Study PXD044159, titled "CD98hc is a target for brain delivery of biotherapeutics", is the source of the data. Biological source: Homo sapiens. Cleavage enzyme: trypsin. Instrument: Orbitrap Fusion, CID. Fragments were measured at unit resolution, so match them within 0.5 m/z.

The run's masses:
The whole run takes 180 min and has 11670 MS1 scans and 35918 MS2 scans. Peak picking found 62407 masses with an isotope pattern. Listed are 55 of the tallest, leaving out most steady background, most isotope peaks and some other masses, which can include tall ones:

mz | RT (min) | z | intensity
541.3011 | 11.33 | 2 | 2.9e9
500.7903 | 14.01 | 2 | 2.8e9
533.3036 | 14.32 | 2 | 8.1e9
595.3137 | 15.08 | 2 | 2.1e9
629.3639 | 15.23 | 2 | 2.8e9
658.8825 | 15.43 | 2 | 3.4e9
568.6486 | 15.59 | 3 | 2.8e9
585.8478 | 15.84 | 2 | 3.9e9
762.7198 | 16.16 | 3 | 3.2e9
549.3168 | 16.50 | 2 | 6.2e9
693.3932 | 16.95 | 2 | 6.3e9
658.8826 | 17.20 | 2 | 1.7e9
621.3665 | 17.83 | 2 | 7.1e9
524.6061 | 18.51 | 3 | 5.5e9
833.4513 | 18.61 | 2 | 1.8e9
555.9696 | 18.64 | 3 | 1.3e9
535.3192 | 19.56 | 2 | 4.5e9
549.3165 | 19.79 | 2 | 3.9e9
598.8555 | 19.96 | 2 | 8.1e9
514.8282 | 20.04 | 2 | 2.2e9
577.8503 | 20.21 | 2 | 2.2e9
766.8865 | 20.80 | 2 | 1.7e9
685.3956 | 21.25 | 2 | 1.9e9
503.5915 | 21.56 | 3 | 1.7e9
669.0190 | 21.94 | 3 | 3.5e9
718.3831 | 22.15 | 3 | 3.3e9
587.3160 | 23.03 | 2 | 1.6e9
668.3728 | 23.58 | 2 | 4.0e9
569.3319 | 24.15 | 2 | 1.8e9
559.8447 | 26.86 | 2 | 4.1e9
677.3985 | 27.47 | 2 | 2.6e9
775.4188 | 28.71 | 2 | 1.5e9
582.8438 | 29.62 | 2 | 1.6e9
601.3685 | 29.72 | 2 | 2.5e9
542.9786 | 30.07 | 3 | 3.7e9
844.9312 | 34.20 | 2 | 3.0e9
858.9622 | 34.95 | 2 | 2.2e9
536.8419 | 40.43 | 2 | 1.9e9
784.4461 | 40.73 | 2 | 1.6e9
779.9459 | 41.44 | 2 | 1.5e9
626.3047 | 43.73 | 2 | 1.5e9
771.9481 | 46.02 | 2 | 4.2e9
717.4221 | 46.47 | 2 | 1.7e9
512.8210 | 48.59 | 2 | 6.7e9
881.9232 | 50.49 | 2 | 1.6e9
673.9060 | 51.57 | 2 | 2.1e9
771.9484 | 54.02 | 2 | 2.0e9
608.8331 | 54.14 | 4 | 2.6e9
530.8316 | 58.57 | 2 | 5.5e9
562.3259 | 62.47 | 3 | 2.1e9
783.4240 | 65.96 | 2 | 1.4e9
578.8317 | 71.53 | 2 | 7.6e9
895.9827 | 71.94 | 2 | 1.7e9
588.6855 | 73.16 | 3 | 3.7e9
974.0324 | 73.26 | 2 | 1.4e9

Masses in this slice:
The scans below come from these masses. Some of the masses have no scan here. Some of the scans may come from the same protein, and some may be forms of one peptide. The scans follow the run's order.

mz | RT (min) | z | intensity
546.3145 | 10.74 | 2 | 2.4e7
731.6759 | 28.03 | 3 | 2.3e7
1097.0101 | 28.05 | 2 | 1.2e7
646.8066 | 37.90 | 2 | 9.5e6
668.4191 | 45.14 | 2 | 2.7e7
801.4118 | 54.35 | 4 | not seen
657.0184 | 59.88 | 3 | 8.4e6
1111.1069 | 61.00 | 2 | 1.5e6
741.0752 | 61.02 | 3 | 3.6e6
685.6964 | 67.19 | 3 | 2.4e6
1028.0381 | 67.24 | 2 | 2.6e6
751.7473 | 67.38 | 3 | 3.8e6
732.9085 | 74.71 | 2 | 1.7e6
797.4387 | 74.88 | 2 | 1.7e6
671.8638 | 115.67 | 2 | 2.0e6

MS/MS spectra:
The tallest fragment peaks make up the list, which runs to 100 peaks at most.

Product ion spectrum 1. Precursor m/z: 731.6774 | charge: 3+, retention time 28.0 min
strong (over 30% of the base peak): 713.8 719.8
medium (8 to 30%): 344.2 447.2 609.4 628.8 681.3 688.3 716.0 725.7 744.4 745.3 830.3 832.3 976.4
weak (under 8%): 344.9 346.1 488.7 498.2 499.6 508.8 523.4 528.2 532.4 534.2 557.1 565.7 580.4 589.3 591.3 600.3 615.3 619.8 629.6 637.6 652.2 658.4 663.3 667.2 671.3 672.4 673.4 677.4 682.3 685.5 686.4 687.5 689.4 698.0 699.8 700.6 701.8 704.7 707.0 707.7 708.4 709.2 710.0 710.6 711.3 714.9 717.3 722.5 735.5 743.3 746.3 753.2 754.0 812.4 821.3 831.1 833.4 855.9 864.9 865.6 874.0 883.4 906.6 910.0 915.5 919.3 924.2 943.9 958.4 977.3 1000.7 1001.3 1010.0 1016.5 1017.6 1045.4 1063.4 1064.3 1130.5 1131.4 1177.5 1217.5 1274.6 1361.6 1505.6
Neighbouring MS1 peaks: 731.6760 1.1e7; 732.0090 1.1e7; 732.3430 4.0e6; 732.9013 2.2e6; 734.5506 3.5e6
Sequence: [+229.1629]-NPSSAGSWNSGSSGPGSTGNR [99%]
Ion assignments:
* 346.1 = y3
* 447.2 = y4
* 534.2 = y5
* 688.3 = y7
* 745.3 = y8
* 832.3 = y9
* 919.3 = y10
* 976.4 = y11
* 1063.4 = y12
* 532.4 = y12 2+
* 1177.5 = y13
* 589.3 = y13 2+
* 344.2 = b1
* 528.2 = b3
* 615.3 = b4
* 686.4 = b5
* 743.3 = b6
* 1016.5 = b8
* 1130.5 = b9
* 1217.5 = b10
* 609.4 = b10 2+
* 1274.6 = b11
* 1361.6 = b12
* 681.3 = b12 2+
* 1505.6 = b14
* 874.0 = b17 2+
* 1010.0 = b20 2+
* 1045.4 = y12-H2O
* 812.4 = b7-H2O
* 628.8 = b11-H2O 2+
* 716.0 = b13-H2O 2+
* 744.4 = b14-H2O 2+
* 864.9 = b17-H2O 2+
* 830.3 = b7 or b16 2+
* 687.5 = b5 M+1
* 689.4 = y7 M+1
* 746.3 = y8 M+1
* 977.3 = y11 M+1
* 1017.6 = b8 M+1
* 1064.3 = y12 M+1
* 1131.4 = b9 M+1

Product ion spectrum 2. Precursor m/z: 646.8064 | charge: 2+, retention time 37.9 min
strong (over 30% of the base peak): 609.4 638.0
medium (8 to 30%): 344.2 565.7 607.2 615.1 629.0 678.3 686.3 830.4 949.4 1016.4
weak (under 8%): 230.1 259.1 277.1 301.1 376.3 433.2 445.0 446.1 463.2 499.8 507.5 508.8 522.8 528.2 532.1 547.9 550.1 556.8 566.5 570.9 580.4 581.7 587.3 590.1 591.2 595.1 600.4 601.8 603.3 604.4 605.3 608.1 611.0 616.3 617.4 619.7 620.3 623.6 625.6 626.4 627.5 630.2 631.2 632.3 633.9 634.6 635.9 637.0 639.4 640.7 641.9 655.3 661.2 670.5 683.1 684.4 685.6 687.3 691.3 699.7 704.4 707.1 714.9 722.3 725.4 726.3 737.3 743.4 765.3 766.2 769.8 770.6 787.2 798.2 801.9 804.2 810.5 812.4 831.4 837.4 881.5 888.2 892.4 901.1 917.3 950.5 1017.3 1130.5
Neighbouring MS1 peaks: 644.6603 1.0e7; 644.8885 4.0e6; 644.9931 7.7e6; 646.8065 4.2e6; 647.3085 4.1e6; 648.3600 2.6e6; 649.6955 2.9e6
Relative to scan 1, this peptide measures about 900.41 Da lighter. Recurring here: scan 1's b1, b3, b4, b5, b6, b8 and b9. Shifted by that mass: scan 1's y13 to 277.1 (y3 here).
Sequence: [+229.1629]-NPSSAGSWNSG [99%]
Ion assignments:
* 277.1 = y3
* 463.2 = y4
* 607.2 = y6
* 678.3 = y7
* 765.3 = y8
* 949.4 = y10
* 344.2 = b1
* 528.2 = b3
* 615.1 = b4
* 686.3 = b5
* 743.4 = b6
* 830.4 = b7
* 1016.4 = b8
* 1130.5 = b9
* 725.4 = b6-H2O
* 638.0 = parent-H2O 2+
* 608.1 = y6 M+1
* 687.3 = b5 M+1
* 766.2 = y8 M+1
* 831.4 = b7 M+1
* 950.5 = y10 M+1
* 1017.3 = b8 M+1

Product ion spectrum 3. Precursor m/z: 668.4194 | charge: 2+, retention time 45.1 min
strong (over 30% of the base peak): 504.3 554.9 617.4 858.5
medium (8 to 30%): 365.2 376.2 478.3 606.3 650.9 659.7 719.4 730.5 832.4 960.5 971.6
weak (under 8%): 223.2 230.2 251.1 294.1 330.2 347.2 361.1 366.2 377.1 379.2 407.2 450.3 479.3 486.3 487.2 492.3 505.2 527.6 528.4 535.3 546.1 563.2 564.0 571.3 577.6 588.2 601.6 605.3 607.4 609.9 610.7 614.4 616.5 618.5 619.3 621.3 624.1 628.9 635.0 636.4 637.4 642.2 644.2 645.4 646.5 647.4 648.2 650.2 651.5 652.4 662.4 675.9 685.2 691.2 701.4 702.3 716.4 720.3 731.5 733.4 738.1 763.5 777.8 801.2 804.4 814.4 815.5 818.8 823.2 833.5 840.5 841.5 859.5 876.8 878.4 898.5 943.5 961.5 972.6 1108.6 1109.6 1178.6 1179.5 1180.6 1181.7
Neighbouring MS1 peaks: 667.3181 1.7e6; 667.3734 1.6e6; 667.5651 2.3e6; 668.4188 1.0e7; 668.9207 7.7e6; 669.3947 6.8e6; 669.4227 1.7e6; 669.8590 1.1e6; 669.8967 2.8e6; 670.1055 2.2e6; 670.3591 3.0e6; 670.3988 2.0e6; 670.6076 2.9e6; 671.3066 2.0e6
Sequence: VQHIQLLQK[+229.1629] [99%]
Ion assignments:
* 376.2 = y1
* 504.3 = y2
* 617.4 = y3
* 730.5 = y4
* 858.5 = y5
* 971.6 = y6
* 1108.6 = y7
* 554.9 = y7 2+
* 365.2 = b3
* 478.3 = b4
* 606.3 = b5
* 719.4 = b6
* 832.4 = b7
* 960.5 = b8
* 487.2 = y2-NH3
* 840.5 = y5-H2O
* 841.5 = y5-NH3
* 347.2 = b3-H2O
* 702.3 = b6-NH3
* 815.5 = b7-NH3
* 450.3 = a4
* 804.4 = a7
* 659.7 = parent-H2O 2+
* 366.2 = b3 M+1
* 377.1 = y1 M+1
* 479.3 = b4 M+1
* 505.2 = y2 M+1
* 607.4 = b5 M+1
* 618.5 = y3 M+1
* 720.3 = b6 M+1
* 731.5 = y4 M+1
* 833.5 = b7 M+1
* 859.5 = y5 M+1
* 961.5 = b8 M+1
* 972.6 = y6 M+1
* 1109.6 = y7 M+1

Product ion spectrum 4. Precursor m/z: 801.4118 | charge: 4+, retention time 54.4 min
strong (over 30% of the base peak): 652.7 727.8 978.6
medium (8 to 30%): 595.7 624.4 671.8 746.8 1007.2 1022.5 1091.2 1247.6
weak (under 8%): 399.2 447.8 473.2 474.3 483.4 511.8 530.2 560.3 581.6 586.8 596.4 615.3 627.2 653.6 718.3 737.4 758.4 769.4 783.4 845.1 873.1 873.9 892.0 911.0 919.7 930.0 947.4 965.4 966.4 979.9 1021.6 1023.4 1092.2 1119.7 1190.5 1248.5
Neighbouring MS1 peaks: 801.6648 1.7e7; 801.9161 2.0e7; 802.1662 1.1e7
Sequence: no peptide assigned

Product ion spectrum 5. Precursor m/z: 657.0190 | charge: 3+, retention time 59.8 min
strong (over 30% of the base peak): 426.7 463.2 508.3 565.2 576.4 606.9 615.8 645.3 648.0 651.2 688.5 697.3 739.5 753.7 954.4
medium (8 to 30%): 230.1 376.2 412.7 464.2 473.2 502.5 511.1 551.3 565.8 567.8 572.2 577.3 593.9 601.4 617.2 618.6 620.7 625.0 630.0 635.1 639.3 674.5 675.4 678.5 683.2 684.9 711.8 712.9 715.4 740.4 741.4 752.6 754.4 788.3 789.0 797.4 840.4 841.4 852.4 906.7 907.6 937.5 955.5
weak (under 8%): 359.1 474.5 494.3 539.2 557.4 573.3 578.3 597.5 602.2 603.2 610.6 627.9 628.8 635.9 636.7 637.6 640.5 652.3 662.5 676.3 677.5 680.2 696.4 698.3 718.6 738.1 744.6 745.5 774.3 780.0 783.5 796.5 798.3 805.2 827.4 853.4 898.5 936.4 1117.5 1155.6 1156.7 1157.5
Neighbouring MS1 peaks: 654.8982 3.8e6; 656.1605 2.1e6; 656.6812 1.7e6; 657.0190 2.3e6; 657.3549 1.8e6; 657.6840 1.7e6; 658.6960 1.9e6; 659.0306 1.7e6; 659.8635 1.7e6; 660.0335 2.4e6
Sequence: [+229.1629]-LEENHYNTYISK[+229.1629] [99%]
Ion assignments:
* 376.2 = y1
* 463.2 = y2
* 576.4 = y3
* 739.5 = y4
* 840.4 = y5
* 954.4 = y6
* 1117.5 = y7
* 627.9 = y8 2+
* 684.9 = y9 2+
* 601.4 = b3
* 715.4 = b4
* 852.4 = b5
* 426.7 = b5 2+
* 508.3 = b6 2+
* 565.2 = b7 2+
* 615.8 = b8 2+
* 753.7 = b10 2+
* 797.4 = b11 2+
* 937.5 = y6-NH3
* 606.9 = b8-H2O 2+
* 688.5 = b9-H2O 2+
* 697.3 = b9 2+ or b4-H2O
* 651.2 = parent-H2O 3+
* 464.2 = y2 M+1
* 577.3 = y3 M+1
* 740.4 = y4 M+1
* 841.4 = y5 M+1
* 853.4 = b5 M+1
* 955.5 = y6 M+1

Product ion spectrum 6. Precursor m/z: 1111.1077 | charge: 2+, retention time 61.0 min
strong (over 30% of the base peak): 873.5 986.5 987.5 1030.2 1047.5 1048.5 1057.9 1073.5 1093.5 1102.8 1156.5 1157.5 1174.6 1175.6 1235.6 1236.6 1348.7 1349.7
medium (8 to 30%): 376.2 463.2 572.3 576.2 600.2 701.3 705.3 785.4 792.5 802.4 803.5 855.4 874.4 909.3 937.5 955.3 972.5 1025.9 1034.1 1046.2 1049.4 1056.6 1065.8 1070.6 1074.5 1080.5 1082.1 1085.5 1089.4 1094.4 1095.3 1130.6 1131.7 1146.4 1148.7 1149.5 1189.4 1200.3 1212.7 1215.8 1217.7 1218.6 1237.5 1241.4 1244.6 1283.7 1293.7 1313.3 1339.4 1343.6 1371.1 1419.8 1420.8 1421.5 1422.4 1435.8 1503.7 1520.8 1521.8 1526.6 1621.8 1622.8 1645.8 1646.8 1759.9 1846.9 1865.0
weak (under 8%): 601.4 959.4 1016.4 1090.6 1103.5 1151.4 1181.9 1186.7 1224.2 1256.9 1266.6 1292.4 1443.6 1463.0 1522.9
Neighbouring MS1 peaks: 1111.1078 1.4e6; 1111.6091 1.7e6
Sequence: [+229.1629]-QNQTTAISTPASSEISK[+229.1629] [99%]
Ion assignments:
* 376.2 = y1
* 463.2 = y2
* 576.2 = y3
* 705.3 = y4
* 792.5 = y5
* 1047.5 = y8
* 1148.7 = y9
* 1235.6 = y10
* 1348.7 = y11
* 1419.8 = y12
* 1520.8 = y13
* 1621.8 = y14
* 600.2 = b3
* 701.3 = b4
* 802.4 = b5
* 873.5 = b6
* 986.5 = b7
* 1073.5 = b8
* 1174.6 = b9
* 1645.8 = b14
* 1217.7 = y10-H2O
* 1218.6 = y10-NH3
* 1846.9 = y16-NH3
* 785.4 = b5-NH3
* 855.4 = b6-H2O
* 1056.6 = b8-NH3
* 1156.5 = b9-H2O
* 1157.5 = b9-NH3
* 572.3 = a3
* 601.4 = b3 M+1
* 874.4 = b6 M+1
* 1074.5 = b8 M+1
* 1149.5 = y9 M+1
* 1175.6 = b9 M+1
* 1646.8 = b14 M+1

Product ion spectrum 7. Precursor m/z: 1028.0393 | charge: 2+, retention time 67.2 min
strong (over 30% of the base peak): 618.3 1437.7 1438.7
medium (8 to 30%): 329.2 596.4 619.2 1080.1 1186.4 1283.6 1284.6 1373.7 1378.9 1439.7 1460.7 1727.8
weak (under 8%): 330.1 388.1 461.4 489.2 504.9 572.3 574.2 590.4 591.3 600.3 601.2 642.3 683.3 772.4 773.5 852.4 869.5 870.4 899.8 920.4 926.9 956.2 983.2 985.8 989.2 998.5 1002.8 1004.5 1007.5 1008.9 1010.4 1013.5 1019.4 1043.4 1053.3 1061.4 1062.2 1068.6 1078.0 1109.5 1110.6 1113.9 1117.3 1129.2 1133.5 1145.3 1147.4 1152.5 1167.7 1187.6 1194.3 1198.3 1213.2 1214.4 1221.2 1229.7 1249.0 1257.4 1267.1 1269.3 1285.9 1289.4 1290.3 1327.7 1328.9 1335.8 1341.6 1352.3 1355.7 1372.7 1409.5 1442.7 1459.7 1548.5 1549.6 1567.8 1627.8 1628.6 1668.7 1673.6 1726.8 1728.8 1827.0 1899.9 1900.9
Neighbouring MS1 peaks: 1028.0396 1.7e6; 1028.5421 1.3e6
Sequence: [+229.1629]-SATEPGPPGYSVSPAVPGR [98%]
Ion assignments:
* 329.2 = y3
* 596.4 = y6
* 683.3 = y7
* 1283.6 = y13
* 642.3 = y13 2+
* 1437.7 = y15
* 388.1 = b2
* 489.2 = b3
* 618.3 = b4
* 772.4 = b6
* 1372.7 = b12
* 1459.7 = b13
* 1627.8 = b15
* 600.3 = b4-H2O
* 590.4 = a4
* 1186.4 = b10 or y12
* 619.2 = b4 M+1

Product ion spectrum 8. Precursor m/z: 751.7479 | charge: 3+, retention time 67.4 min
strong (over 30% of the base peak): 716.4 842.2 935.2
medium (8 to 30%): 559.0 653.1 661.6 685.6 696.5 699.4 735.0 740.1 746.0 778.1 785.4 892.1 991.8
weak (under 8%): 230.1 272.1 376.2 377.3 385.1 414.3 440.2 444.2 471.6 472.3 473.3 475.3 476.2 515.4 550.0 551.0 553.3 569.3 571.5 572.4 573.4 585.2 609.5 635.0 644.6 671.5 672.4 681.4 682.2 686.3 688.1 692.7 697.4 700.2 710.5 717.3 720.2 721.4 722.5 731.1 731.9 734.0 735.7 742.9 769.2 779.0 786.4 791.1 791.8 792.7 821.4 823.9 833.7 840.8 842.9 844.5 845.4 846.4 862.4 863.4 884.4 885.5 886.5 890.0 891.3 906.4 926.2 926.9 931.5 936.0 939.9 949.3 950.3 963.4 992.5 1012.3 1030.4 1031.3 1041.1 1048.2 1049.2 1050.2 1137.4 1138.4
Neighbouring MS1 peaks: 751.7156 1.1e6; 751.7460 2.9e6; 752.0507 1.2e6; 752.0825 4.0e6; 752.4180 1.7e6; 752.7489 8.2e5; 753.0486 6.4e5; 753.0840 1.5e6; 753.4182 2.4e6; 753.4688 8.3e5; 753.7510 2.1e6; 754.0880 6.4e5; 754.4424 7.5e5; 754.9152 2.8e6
Sequence: SALLSVQYSSTSSDRPVVK[+229.1629] [99%]
Ion assignments:
* 376.2 = y1
* 671.5 = y4
* 559.0 = y8 2+
* 609.5 = y9 2+
* 653.1 = y10 2+
* 696.5 = y11 2+
* 778.1 = y12 2+
* 842.2 = y13 2+
* 935.2 = y15 2+
* 991.8 = y16 2+
* 661.6 = y16 3+
* 1048.2 = y17 2+
* 272.1 = b3
* 472.3 = b5
* 571.5 = b6
* 699.4 = b7
* 862.4 = b8
* 746.0 = parent-H2O 3+
* 377.3 = y1 M+1
* 572.4 = b6 M+1
* 700.2 = b7 M+1
* 863.4 = b8 M+1

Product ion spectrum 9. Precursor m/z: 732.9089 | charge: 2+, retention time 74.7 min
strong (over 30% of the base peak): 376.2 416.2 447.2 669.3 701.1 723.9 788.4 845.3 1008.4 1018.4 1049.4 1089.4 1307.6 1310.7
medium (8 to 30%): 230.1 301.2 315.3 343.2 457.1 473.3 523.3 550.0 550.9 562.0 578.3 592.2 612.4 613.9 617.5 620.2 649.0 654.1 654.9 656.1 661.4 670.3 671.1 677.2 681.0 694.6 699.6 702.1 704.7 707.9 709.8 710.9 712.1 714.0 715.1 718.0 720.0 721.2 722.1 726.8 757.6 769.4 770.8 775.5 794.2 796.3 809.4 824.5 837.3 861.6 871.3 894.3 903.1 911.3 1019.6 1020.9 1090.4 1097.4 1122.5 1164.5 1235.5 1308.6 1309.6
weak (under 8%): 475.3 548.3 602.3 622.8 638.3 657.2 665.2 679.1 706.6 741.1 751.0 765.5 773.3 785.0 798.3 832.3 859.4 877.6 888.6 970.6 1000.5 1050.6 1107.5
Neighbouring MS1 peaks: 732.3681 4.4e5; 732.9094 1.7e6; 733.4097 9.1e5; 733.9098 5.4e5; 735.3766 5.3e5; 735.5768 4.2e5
Sequence: [+229.1629]-LNPDFSDAK[+229.1629] [99%]
Ion assignments:
* 376.2 = y1
* 447.2 = y2
* 796.3 = y5
* 911.3 = y6
* 1008.4 = y7
* 1122.5 = y8
* 343.2 = b1
* 457.1 = b2
* 669.3 = b4
* 1018.4 = b7
* 1089.4 = b8
* 894.3 = y6-NH3
* 798.3 = b5-H2O
* 1000.5 = b7-H2O
* 723.9 = parent-H2O 2+
* 670.3 = b4 M+1
* 1019.6 = b7 M+1
* 1090.4 = b8 M+1

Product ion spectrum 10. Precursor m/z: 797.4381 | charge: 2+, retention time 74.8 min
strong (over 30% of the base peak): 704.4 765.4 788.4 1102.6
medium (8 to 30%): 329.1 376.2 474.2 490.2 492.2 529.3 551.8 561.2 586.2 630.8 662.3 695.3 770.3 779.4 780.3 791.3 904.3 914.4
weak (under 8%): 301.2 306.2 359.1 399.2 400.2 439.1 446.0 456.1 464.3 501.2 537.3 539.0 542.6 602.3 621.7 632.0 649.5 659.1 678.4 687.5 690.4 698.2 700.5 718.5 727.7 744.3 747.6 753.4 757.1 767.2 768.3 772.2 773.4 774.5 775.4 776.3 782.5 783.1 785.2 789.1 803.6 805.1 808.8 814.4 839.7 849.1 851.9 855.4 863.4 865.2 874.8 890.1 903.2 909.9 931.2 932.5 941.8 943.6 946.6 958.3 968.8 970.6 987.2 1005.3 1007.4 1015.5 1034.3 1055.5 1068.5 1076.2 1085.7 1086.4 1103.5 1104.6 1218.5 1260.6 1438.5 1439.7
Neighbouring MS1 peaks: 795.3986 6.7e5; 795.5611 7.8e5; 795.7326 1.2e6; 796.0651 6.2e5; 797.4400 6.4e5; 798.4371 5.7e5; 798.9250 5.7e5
Sequence: SVFGTPTLETANK[+229.1629] [99%]
Ion assignments:
* 376.2 = y1
* 490.2 = y2
* 561.2 = y3
* 662.3 = y4
* 791.3 = y5
* 1102.6 = y8
* 551.8 = y8 2+
* 1260.6 = y10
* 630.8 = y10 2+
* 704.4 = y11 2+
* 492.2 = b5
* 932.5 = b9
* 1218.5 = b12
* 773.4 = y5-H2O
* 695.3 = y11-H2O 2+
* 474.2 = b5-H2O
* 914.4 = b9-H2O
* 1015.5 = b10-H2O
* 1086.4 = b11-H2O
* 306.2 = a3
* 464.3 = a5
* 904.3 = y6 or a9
* 788.4 = parent-H2O 2+
* 1103.5 = y8 M+1

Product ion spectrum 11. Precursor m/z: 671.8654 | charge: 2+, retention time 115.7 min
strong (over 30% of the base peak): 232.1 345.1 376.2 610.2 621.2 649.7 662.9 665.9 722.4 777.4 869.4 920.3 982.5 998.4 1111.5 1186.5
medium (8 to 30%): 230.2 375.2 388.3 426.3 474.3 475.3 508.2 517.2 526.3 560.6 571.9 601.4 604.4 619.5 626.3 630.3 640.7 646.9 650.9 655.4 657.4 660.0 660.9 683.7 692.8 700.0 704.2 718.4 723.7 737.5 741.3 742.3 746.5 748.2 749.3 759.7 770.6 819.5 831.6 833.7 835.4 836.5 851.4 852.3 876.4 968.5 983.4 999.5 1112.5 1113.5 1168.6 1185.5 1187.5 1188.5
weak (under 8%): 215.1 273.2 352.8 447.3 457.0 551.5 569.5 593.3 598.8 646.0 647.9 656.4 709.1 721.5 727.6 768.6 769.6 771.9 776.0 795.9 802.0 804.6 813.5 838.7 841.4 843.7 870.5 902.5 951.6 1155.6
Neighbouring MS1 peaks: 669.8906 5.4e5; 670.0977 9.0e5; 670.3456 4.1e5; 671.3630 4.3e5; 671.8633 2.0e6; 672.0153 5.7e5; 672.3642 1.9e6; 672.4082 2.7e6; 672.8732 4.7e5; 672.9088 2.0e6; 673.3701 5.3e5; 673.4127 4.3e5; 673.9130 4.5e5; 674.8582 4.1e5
Sequence: [+229.1629]-DYITFIEGR [99%]
Ion assignments:
* 232.1 = y2
* 474.3 = y4
* 722.4 = y6
* 835.4 = y7
* 998.4 = y8
* 345.1 = b1
* 508.2 = b2
* 869.4 = b5
* 982.5 = b6
* 1111.5 = b7
* 1168.6 = b8
* 215.1 = y2-NH3
* 851.4 = b5-H2O
* 593.3 = a3
* 841.4 = a5
* 621.2 = y5 or b3
* 662.9 = parent-H2O 2+
* 836.5 = y7 M+1
* 852.3 = b5-H2O M+1
* 870.5 = b5 M+1
* 983.4 = b6 M+1
* 999.5 = y8 M+1
* 1112.5 = b7 M+1

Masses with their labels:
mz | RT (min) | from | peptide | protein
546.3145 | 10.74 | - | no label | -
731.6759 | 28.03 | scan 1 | [+229.1629]-NPSSAGSWNSGSSGPGSTGNR | FGA
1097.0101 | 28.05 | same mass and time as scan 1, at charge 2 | [+229.1629]-NPSSAGSWNSGSSGPGSTGNR | FGA
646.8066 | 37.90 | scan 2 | [+229.1629]-NPSSAGSWNSG | FGA
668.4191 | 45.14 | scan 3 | VQHIQLLQK[+229.1629] | FGA
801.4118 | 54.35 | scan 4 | no label | -
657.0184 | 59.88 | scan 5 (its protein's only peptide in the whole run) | [+229.1629]-LEENHYNTYISK[+229.1629] | FGF1 (rests on one peptide)
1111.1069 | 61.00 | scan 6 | [+229.1629]-QNQTTAISTPASSEISK[+229.1629] | RANBP2
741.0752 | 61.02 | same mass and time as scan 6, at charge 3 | [+229.1629]-QNQTTAISTPASSEISK[+229.1629] | RANBP2
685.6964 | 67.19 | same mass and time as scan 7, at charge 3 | [+229.1629]-SATEPGPPGYSVSPAVPGR | HEPACAM
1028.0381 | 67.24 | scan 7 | [+229.1629]-SATEPGPPGYSVSPAVPGR | HEPACAM
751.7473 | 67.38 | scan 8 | SALLSVQYSSTSSDRPVVK[+229.1629] | HEPACAM
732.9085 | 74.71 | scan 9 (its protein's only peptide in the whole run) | [+229.1629]-LNPDFSDAK[+229.1629] | PRMT9 (rests on one peptide)
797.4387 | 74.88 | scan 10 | SVFGTPTLETANK[+229.1629] | RANBP2
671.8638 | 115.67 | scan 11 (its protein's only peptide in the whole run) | [+229.1629]-DYITFIEGR | MBOAT2 (rests on one peptide)

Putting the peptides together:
- Scans 1, 2 and 3: 3 peptides of Fibrinogen alpha chain (FGA, P02671). These scans cover residues 149-157 and 288-308 of its 866 residues.
- Scans 6 and 10: 2 peptides of E3 SUMO-protein ligase RanBP2 (RANBP2, P49792). These scans cover residues 1140-1152 and 1753-1769 of its 3224 residues.
- Scans 7 and 8: 2 peptides of Hepatic and glial cell adhesion molecule (HEPACAM, Q14CZ8). These scans cover residues 50-68 and 331-349 of its 416 residues.